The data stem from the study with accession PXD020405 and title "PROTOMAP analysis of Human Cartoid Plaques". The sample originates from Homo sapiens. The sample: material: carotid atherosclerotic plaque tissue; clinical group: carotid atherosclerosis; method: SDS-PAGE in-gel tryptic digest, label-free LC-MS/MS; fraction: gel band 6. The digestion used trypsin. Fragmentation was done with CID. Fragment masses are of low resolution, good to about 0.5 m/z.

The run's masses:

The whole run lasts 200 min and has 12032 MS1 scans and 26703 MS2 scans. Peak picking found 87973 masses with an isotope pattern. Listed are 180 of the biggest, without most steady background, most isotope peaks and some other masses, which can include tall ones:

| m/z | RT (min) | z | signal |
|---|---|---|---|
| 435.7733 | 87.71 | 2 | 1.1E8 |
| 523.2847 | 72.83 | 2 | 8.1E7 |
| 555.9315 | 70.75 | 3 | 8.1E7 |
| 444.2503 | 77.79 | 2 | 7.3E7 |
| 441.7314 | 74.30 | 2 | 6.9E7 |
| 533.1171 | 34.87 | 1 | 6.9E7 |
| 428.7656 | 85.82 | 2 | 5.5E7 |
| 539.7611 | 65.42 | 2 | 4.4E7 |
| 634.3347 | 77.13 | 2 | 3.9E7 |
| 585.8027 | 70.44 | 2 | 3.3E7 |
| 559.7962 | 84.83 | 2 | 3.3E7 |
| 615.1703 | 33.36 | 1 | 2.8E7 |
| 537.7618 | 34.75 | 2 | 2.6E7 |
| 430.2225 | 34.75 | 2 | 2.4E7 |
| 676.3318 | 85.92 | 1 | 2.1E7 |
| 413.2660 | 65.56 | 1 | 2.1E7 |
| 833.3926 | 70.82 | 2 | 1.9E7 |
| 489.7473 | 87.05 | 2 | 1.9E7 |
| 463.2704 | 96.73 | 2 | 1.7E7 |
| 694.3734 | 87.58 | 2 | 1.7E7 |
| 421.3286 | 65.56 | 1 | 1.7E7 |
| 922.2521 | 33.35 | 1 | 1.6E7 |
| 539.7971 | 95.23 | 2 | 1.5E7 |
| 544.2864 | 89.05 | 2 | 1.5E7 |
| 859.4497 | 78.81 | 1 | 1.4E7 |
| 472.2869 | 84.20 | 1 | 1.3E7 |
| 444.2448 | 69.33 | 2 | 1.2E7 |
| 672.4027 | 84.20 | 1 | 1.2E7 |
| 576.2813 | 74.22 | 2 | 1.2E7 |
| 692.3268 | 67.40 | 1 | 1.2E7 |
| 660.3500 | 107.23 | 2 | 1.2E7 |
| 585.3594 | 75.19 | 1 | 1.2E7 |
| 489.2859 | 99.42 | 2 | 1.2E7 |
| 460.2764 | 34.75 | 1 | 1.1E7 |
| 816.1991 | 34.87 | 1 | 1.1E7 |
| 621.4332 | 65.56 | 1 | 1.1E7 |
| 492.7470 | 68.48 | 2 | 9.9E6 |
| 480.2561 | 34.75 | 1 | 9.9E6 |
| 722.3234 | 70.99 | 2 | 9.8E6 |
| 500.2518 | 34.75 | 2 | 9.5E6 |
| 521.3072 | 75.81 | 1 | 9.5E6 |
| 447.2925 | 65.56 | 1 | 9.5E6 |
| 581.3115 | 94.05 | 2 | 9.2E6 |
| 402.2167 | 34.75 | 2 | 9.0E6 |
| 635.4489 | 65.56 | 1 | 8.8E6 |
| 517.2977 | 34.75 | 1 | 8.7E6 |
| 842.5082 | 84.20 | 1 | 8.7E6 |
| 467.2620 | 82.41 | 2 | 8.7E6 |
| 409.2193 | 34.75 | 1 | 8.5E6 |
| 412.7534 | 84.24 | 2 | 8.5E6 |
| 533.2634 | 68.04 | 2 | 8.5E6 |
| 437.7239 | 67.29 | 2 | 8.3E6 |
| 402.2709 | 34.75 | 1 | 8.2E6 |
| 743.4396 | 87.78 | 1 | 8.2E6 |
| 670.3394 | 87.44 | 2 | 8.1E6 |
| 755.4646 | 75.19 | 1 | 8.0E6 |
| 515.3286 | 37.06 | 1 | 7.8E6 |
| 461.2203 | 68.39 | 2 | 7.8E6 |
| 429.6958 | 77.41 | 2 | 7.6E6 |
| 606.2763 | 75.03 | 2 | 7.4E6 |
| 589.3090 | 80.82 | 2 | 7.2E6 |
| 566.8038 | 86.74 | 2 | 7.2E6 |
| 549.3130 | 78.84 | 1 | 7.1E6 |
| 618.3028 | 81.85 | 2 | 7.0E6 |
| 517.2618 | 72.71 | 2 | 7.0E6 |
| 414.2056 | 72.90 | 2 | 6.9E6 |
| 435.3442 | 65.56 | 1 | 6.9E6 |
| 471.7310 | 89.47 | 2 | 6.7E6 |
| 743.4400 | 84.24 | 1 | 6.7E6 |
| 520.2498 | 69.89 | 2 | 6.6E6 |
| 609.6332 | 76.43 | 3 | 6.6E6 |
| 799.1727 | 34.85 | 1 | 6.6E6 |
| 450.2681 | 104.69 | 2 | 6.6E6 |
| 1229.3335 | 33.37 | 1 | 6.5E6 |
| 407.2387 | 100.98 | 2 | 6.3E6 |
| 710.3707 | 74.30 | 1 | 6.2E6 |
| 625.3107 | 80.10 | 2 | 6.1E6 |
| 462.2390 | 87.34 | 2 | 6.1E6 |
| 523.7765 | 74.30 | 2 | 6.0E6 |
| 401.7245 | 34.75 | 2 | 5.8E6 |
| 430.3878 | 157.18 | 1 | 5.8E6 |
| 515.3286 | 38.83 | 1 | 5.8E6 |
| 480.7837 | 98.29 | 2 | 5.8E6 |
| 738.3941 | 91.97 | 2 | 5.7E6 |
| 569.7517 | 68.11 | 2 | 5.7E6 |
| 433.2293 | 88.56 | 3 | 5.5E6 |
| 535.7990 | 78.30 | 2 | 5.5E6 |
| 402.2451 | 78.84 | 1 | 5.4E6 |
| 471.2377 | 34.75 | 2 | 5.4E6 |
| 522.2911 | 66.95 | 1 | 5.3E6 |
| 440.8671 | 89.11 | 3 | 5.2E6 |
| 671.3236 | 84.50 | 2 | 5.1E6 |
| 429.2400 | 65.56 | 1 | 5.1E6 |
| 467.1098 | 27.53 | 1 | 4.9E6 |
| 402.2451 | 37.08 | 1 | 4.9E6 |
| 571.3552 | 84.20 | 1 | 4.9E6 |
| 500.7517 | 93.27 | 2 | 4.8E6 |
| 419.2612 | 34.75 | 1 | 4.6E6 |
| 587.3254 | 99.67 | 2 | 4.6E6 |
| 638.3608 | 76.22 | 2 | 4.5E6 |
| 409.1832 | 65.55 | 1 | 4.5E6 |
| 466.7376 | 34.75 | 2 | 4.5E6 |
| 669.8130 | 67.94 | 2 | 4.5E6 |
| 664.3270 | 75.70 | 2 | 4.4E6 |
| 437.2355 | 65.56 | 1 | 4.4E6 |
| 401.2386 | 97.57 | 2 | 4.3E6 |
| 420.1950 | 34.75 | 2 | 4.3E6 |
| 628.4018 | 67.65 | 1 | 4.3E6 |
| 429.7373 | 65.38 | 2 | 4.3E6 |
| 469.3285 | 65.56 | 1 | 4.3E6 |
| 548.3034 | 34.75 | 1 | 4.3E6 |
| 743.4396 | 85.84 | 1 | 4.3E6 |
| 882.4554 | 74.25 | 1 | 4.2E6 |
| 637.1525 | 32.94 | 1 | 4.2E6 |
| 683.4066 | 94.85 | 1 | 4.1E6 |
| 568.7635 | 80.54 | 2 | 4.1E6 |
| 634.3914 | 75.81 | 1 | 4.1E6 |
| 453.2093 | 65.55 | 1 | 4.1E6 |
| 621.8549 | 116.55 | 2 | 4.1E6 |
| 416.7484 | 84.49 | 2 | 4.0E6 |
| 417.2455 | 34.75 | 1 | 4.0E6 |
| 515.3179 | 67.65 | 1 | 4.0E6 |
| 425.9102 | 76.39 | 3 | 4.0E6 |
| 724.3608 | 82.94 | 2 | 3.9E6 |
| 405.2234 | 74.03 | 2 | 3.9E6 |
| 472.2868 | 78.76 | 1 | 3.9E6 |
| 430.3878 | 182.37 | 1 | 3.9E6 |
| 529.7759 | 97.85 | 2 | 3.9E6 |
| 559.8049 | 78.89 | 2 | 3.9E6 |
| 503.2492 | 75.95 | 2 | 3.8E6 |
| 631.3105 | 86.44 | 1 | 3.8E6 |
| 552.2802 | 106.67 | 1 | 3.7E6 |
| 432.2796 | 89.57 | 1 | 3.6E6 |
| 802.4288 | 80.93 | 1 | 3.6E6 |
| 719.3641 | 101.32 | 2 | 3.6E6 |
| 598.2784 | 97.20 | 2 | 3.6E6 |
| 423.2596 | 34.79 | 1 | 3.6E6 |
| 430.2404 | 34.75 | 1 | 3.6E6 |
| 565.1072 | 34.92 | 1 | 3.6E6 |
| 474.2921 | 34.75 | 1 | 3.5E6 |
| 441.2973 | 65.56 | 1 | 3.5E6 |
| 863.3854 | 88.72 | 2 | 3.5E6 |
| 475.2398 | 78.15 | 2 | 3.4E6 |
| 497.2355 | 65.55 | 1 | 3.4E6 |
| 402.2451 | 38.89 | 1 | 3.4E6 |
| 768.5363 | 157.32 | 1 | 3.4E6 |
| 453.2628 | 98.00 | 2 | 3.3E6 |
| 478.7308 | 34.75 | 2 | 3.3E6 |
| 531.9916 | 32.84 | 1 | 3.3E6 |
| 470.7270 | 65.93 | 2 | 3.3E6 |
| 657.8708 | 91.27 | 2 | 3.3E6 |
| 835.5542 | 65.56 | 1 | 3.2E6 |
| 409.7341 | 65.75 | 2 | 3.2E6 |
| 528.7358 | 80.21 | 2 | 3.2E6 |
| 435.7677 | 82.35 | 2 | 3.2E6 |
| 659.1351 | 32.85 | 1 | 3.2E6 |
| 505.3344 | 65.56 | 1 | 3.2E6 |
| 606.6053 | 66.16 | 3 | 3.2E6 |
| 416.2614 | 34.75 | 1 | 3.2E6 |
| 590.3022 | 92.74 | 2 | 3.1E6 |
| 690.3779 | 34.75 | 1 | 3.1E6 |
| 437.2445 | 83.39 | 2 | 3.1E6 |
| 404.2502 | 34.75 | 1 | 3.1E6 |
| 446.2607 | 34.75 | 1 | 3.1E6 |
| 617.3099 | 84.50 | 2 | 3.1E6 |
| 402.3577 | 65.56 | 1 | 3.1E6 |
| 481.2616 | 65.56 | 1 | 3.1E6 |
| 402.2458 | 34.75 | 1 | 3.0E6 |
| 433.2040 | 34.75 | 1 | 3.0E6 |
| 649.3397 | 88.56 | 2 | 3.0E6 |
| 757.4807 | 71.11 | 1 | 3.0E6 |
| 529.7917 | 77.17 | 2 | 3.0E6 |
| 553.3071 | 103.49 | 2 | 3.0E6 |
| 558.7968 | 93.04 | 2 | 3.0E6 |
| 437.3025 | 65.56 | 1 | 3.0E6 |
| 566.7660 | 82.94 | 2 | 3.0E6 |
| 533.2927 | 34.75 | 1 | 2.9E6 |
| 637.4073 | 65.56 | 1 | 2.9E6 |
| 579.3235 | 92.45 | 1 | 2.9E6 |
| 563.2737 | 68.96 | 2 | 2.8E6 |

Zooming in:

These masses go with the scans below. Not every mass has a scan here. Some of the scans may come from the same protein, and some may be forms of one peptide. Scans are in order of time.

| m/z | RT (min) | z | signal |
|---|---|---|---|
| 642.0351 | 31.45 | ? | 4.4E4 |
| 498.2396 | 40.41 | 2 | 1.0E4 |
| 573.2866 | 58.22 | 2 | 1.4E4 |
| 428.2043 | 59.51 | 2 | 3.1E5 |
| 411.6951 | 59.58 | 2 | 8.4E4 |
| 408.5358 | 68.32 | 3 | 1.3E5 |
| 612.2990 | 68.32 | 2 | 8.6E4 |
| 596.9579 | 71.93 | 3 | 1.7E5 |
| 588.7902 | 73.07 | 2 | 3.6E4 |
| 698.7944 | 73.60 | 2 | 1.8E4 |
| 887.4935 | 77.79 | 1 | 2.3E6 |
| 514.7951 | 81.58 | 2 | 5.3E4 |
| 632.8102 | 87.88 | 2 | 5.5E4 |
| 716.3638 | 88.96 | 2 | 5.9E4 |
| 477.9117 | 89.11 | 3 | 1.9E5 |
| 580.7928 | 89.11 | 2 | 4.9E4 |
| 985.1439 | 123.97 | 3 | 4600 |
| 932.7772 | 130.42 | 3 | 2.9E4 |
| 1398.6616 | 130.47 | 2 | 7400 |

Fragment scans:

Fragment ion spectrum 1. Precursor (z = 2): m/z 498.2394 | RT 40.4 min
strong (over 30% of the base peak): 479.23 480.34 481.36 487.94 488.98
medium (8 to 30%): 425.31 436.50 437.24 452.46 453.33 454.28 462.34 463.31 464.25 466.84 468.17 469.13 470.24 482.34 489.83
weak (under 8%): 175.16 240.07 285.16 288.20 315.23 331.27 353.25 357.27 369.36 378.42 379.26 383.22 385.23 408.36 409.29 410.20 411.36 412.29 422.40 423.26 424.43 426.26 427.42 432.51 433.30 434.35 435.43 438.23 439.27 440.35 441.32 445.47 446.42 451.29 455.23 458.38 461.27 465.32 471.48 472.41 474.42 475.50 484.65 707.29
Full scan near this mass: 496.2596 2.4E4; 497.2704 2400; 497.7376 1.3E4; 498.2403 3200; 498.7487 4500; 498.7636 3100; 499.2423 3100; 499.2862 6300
Matched peaks: no ion series assigned
Possible sequences: no peptide assigned

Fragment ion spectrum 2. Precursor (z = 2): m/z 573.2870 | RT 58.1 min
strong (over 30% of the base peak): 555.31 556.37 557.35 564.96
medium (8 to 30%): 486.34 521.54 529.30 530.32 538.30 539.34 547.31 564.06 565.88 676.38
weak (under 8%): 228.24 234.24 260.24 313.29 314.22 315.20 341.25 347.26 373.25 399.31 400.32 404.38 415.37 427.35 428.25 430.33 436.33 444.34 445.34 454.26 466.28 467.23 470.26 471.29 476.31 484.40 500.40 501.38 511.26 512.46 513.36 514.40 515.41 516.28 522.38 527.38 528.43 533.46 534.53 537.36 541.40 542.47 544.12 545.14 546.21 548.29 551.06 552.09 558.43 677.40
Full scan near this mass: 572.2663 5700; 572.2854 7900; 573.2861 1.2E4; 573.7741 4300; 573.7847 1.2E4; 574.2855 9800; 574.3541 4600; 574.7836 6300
Matched peaks: 341.25 = y3+ +PPK | 260.24 = b3+ +ATS | 476.31 = b5+ +DT | 564.06 = precursor-H2O++
Possible sequences:
1. ATSDTLESPPK, very strong
Source protein: Ubiquitin carboxyl-terminal hydrolase 1 (USP1, O94782)

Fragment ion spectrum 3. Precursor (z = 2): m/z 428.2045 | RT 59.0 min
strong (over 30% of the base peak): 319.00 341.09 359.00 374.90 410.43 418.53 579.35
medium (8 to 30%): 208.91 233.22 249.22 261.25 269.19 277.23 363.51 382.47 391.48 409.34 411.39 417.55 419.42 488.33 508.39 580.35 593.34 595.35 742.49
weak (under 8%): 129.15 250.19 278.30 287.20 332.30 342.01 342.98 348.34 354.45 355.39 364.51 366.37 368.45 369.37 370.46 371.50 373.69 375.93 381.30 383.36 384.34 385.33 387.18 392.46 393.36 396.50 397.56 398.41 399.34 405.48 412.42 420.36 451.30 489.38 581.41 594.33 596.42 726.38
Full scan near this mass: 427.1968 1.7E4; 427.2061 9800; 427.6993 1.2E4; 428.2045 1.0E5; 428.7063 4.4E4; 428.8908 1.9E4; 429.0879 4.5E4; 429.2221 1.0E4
Matched peaks: no ion series assigned
Possible sequences: no confident match

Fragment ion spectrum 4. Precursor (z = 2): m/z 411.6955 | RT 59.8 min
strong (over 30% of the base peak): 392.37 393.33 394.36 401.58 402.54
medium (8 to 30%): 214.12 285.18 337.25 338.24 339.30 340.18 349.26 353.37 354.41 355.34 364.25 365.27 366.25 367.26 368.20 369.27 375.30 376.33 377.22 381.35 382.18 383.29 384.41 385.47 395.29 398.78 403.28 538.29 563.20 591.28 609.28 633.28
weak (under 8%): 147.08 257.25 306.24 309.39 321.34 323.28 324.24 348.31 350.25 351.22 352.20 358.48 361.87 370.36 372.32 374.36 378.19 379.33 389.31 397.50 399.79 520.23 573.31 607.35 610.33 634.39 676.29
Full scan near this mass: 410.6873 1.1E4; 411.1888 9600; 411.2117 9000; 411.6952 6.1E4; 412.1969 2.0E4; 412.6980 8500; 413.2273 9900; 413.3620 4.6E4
Matched peaks: 147.08 = y1+ +K | 538.29 = y4+ +MEM | 609.28 = y5+ +A | 214.12 = b2+ +NV | 285.18 = b3+ +A | 676.29 = b6+ +MEM | 520.23 = y4-H2O+ | 591.28 = y5-H2O+ | 257.25 = a3+ | 402.54 = precursor-H2O++ | 610.33 = y5+ M+1
Possible sequences:
1. NVAMEMK, strong
Source protein: Adenylate cyclase type 1 (ADCY1, Q08828)

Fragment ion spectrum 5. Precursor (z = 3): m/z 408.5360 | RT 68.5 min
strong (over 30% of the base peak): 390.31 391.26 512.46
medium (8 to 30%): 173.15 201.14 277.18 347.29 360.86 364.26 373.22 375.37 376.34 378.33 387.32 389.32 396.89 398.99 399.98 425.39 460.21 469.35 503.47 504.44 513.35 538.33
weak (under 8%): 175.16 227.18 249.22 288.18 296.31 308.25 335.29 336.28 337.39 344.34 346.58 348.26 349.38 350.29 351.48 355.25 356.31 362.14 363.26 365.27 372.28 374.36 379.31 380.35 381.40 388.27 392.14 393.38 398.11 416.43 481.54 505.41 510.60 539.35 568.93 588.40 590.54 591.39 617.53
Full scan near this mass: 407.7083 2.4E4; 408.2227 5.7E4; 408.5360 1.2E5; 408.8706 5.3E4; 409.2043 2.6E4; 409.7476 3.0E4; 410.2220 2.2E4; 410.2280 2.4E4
Matched peaks: 175.16 = y1+ +R | 375.37 = y3+ +SI | 390.31 = y6++ +M[Oxidation]EE | 512.46 = y8++ +KD | 201.14 = b2+ +SL | 360.86 = b6++ | 425.39 = b7++ +E | 173.15 = a2+
Possible sequences:
1. SLKDM[Oxidation]EESIR, strong
Source protein: Glucosidase 2 subunit beta (PRKCSH, P14314)

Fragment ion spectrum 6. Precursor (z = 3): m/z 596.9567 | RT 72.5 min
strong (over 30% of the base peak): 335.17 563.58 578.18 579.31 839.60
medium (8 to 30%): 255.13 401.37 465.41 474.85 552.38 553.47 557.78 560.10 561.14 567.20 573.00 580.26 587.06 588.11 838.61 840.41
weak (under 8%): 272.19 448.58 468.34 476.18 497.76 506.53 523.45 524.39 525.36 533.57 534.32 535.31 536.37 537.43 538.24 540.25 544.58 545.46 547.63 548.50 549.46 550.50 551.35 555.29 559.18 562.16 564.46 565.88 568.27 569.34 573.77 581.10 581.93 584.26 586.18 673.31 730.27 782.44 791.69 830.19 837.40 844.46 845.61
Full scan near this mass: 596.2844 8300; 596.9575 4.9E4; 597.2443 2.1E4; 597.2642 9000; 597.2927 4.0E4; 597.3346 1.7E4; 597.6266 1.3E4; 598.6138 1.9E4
Matched peaks: no ion series assigned
Possible sequences: not identified

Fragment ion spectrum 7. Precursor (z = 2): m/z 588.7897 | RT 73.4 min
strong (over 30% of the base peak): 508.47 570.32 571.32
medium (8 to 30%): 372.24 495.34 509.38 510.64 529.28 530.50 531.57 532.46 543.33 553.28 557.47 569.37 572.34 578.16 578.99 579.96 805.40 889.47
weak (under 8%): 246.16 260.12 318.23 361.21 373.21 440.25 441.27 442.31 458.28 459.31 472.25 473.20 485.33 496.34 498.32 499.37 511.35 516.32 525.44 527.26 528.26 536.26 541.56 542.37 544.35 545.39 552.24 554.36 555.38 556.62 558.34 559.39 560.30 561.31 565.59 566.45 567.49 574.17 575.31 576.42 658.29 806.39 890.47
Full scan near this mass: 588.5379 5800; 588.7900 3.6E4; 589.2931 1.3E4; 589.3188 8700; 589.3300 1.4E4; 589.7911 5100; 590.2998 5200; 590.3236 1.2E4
Matched peaks: 372.24 = y3+ +PQK | 485.33 = y4+ +L | 542.37 = y5+ +G | 889.47 = y8+ +AM[Oxidation]E | 805.40 = b7+ | 260.12 = a2+ | 373.21 = y3+ M+1 | 806.39 = b7+ M+1 | 890.47 = y8+ M+1
Possible sequences:
1. IC[Propionamide]AM[Oxidation]EGLPQK, weak
Source protein: Afamin (AFM, P43652), if the peptide is right

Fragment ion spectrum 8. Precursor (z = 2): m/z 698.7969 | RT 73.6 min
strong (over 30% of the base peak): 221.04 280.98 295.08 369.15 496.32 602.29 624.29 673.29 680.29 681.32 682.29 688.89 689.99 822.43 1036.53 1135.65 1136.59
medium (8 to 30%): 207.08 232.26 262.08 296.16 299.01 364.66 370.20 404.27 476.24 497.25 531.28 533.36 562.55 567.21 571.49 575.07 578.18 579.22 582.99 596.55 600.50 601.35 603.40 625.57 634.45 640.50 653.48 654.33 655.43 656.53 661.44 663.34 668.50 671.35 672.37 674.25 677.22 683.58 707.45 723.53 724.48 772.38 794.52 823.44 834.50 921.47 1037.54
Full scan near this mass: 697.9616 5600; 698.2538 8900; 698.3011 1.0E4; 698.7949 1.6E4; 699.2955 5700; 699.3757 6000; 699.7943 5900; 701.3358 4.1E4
Matched peaks: 232.26 = y2+ +GR | 404.27 = y4+ +AT | 578.18 = y5+ +C[Propionamide] | 707.45 = y6+ +E | 822.43 = y7+ +D | 921.47 = y8+ +V | 1036.53 = y9+ +D | 1135.65 = y10+ +V | 262.08 = b2+ +TC[Carbamidomethyl] | 476.24 = b4+ +VD | 575.07 = b5+ +V | 672.37 = b6-H2O+ | 689.99 = precursor-H2O++ | 579.22 = y5+ M+1 | 823.44 = y7+ M+1 | 1037.54 = y9+ M+1 | 1136.59 = y10+ M+1
Possible sequences:
1. TC[Carbamidomethyl]VDVDEC[Propionamide]ATGR, moderate
Source protein: Nephronectin (NPNT, Q6UXI9), if the peptide is right

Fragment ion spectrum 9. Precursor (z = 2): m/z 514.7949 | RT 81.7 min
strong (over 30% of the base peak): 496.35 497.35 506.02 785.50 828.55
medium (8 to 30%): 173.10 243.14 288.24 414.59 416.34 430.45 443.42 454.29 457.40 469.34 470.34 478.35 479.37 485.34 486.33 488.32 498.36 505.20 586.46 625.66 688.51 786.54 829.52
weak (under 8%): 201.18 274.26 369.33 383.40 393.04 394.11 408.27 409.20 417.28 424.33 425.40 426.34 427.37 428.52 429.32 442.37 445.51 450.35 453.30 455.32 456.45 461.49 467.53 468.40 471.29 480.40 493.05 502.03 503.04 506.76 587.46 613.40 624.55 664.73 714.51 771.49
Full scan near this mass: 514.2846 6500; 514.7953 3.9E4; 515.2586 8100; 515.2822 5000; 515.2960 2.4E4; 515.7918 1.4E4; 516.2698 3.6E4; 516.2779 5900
Matched peaks: 288.24 = y2+ +IR | 416.34 = y3+ +Q | 586.46 = y5+ +AV | 714.51 = y6+ +Q | 771.49 = y7+ +G | 828.55 = y8+ +G | 201.18 = b2+ +SL | 443.42 = b5+ +GGQ | 613.40 = b7+ +AV | 496.35 = b6-H2O+ | 173.10 = a2+ | 506.02 = precursor-H2O++ | 417.28 = y3+ M+1 | 587.46 = y5+ M+1 | 829.52 = y8+ M+1
Possible sequences:
1. SLGGQAVQIR, very strong
Source protein: Scinderin (SCIN, Q9Y6U3)

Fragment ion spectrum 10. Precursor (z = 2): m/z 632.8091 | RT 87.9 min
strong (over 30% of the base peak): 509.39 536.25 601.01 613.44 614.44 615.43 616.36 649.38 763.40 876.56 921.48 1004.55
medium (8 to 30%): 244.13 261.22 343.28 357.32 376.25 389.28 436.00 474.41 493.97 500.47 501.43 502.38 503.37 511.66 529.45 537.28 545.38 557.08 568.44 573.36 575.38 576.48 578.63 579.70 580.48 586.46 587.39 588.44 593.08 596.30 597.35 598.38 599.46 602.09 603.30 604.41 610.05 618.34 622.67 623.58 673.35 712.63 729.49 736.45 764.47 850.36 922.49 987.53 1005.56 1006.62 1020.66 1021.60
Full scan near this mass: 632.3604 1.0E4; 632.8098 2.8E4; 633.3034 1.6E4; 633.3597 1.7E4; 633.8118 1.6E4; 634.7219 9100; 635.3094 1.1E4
Matched peaks: 376.25 = y3+ +SNR | 536.25 = y4+ +C[Carbamidomethyl] | 649.38 = y5+ +L | 763.40 = y6+ +N | 876.56 = y7+ +L | 1004.55 = y8+ +Q | 261.22 = b2+ +LM[Oxidation] | 389.28 = b3+ +Q | 502.38 = b4+ +L | 729.49 = b6+ +NL | 987.53 = y8-NH3+ | 474.41 = a4+ | 503.37 = b4+ M+1 | 537.28 = y4+ M+1 | 764.47 = y6+ M+1 | 1005.56 = y8+ M+1
Possible sequences:
1. LM[Oxidation]QLNLC[Carbamidomethyl]SNR, very strong
Source protein: Osteomodulin (OMD, Q99983)

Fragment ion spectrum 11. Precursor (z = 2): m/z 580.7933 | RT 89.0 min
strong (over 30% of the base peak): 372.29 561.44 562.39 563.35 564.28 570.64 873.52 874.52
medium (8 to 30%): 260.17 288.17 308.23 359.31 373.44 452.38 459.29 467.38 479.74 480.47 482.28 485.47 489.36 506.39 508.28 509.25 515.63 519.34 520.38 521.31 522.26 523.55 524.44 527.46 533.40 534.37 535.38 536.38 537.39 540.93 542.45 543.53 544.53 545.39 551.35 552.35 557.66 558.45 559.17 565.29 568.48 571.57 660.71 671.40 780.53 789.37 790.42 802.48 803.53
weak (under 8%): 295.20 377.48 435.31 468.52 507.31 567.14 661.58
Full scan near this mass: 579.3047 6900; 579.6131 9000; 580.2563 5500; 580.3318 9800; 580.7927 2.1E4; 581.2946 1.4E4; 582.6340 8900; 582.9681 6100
Matched peaks: 372.29 = y3+ +PQK | 485.47 = y4+ +L | 542.45 = y5+ +G | 671.40 = y6+ +E | 802.48 = y7+ +M | 873.52 = y8+ +A | 288.17 = b2+ +IC[Propionamide] | 359.31 = b3+ +A | 789.37 = b7+ | 467.38 = y4-H2O+ | 260.17 = a2+ | 373.44 = y3+ M+1 | 543.53 = y5+ M+1 | 790.42 = b7+ M+1 | 803.53 = y7+ M+1 | 874.52 = y8+ M+1
Possible sequences:
1. IC[Propionamide]AMEGLPQK, strong
Source protein: Afamin (AFM, P43652)

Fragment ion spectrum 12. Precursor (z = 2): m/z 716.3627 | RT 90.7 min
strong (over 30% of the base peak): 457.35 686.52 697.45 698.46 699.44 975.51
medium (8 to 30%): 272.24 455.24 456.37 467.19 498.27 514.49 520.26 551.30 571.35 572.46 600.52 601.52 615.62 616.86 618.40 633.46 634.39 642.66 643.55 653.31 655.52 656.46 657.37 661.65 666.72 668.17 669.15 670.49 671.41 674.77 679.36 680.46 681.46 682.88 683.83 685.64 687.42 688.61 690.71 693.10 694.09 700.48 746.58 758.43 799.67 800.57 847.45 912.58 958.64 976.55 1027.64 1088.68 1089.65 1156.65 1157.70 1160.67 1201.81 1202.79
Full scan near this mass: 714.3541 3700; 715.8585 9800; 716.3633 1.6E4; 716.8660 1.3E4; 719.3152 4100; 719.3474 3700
Matched peaks: 272.24 = y2+ +PR | 457.35 = y4+ +GQ | 572.46 = y5+ +N[Deamidated] | 686.52 = y6+ +N | 799.67 = y7+ +L | 912.58 = y8+ +L | 1027.64 = y9+ +D | 514.49 = y9++ | 1156.65 = y10+ +E | 520.26 = b4+ | 633.46 = b5+ +L | 746.58 = b6+ +L | 975.51 = b8+ +NN[Deamidated] | 1160.67 = b10+ +GQ | 800.57 = y7+ M+1 | 976.55 = b8+ M+1 | 1157.70 = y10+ M+1
Possible sequences:
1. FKEDLLNN[Deamidated]GQPR, very strong
Source protein: Palladin (PALLD, Q8WX93)

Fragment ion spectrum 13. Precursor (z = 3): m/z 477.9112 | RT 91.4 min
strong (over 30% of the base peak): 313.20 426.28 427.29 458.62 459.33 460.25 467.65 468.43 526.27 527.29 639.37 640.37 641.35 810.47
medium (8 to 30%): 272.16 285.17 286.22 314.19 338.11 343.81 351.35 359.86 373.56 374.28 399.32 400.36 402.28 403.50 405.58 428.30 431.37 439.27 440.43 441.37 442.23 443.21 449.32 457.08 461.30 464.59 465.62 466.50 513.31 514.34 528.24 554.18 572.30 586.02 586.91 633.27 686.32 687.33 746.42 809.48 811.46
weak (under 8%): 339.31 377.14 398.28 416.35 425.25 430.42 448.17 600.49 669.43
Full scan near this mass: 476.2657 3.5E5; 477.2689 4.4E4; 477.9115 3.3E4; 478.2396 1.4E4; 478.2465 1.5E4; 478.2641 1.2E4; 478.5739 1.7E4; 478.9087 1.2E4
The same neutral mass as scan 12, in a different charge state. Recurring here: that scan's b5+, b6+, y2+, y5+, y6+ and y9++.
Matched peaks: 272.16 = y2+ +PR | 572.30 = y5+ +N[Deamidated]GQ | 686.32 = y6+ +N | 343.81 = y6++ | 514.34 = y9++ +DLL | 633.27 = b5+ | 746.42 = b6+ +L | 439.27 = y4-H2O+ | 669.43 = y6-NH3+ | 377.14 = a3+ | 457.08 = y8++ or y4+
Possible sequences:
1. FKEDLLNN[Deamidated]GQPR, weak
Source protein: Palladin (PALLD, Q8WX93), if the peptide is right

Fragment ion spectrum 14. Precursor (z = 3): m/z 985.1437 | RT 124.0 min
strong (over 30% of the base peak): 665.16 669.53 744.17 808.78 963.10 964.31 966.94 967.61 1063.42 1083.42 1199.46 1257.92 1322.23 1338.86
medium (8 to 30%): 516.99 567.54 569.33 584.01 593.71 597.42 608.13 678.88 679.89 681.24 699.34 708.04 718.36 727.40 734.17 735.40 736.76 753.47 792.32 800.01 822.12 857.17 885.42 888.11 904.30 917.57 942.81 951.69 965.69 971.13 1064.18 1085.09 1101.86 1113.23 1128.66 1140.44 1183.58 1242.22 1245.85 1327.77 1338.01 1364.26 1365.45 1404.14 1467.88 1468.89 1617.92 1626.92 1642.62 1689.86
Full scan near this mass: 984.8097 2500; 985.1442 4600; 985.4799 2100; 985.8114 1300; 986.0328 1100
Matched peaks: 681.24 = y5+ | 669.53 = y11++ | 1085.09 = y18++ | 885.42 = b9+ | 1245.85 = b12+ +VFN | 679.89 = b13++ +I | 744.17 = b14++ +Q | 808.78 = b15++ +E | 857.17 = b16++ +P | 1257.92 = b23++ | 1322.23 = b24++ +E | 1404.14 = b25++ +Y | 967.61 = b10-NH3+
Possible sequences:
1. RLLGADSATVFNIQEPEEETANQEYK as its M+1 isotope, strong
Source protein: Palladin (PALLD, Q8WX93)

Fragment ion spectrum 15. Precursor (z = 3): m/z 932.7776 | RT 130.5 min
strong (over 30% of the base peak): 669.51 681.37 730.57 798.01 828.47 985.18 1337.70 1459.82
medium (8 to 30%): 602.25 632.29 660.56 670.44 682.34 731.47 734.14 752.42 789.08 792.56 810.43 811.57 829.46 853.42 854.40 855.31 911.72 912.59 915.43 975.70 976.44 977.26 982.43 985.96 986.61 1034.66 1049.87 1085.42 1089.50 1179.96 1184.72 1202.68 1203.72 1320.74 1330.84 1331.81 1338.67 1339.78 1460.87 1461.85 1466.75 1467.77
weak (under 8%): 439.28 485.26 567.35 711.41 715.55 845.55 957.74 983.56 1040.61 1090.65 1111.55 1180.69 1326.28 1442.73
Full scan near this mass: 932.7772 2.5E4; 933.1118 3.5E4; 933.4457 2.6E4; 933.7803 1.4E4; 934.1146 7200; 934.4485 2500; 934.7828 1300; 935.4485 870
Matched peaks: 439.28 = y3+ +EYK | 567.35 = y4+ +Q | 681.37 = y5+ +N | 752.42 = y6+ +A | 853.42 = y7+ +T | 982.43 = y8+ +E | 1111.55 = y9+ +E | 1337.70 = y11+ +PE | 669.51 = y11++ | 1466.75 = y12+ +E | 734.14 = y12++ | 798.01 = y13++ +Q | 854.40 = y14++ +I | 911.72 = y15++ +N | 985.18 = y16++ +F | 1034.66 = y17++ +V | 1085.42 = y18++ +T | 828.47 = b9+ | 975.70 = b10+ +F | 1089.50 = b11+ +N | 1202.68 = b12+ +I | 1330.84 = b13+ +Q | 1459.82 = b14+ +E | 730.57 = b14++ | 1179.96 = b22++ | 789.08 = y13-H2O++ | 845.55 = y14-H2O++ | 711.41 = b8-H2O+ | 810.43 = b9-H2O+ | 1184.72 = b12-H2O+ | 1442.73 = b14-NH3+ | 682.34 = y5+ M+1 | 811.57 = b9-H2O+ M+1 | 829.46 = b9+ M+1 | 983.56 = y8+ M+1 | 1090.65 = b11+ M+1 | 1203.72 = b12+ M+1 | 1331.81 = b13+ M+1 | 1338.67 = y11+ M+1 | 1460.87 = b14+ M+1 | 1467.77 = y12+ M+1
Possible sequences:
1. LLGADSATVFNIQEPEEETANQEYK, very strong
Source protein: Palladin (PALLD, Q8WX93)

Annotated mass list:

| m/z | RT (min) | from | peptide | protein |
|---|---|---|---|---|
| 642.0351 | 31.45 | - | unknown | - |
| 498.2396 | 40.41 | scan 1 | unknown | - |
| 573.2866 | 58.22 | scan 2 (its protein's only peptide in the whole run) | ATSDTLESPPK | USP1 (rests on one peptide) |
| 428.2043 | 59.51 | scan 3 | unknown | - |
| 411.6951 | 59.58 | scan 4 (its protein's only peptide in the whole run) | NVAMEMK | ADCY1 (rests on one peptide) |
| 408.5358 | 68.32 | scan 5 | SLKDM[Oxidation]EESIR | PRKCSH |
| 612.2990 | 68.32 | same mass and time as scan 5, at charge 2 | SLKDM[Oxidation]EESIR | PRKCSH |
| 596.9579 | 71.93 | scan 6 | unknown | - |
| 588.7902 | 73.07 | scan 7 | IC[Propionamide]AM[Oxidation]EGLPQK (only a guess) | AFM, if the peptide is right |
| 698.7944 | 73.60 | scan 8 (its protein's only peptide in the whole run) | TC[Carbamidomethyl]VDVDEC[Propionamide]ATGR (uncertain) | NPNT, if the peptide is right (rests on one peptide) |
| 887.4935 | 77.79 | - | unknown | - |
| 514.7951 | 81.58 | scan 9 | SLGGQAVQIR | SCIN |
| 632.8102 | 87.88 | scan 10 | LM[Oxidation]QLNLC[Carbamidomethyl]SNR | OMD |
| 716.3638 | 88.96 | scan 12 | FKEDLLNN[Deamidated]GQPR | PALLD |
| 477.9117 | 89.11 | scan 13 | FKEDLLNN[Deamidated]GQPR (uncertain) | PALLD, if the peptide is right |
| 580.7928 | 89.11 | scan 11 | IC[Propionamide]AMEGLPQK | AFM |
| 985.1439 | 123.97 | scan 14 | RLLGADSATVFNIQEPEEETANQEYK as its M+1 isotope | PALLD |
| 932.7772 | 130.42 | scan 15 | LLGADSATVFNIQEPEEETANQEYK | PALLD |
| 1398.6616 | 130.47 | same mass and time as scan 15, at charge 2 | LLGADSATVFNIQEPEEETANQEYK | PALLD |

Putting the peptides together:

- Scans 12, 14 and 15: 3 peptides of Palladin (PALLD, Q8WX93). These scans cover residues 914-925 and 935-960 of its 1383 residues. Scan 13 may belong here too.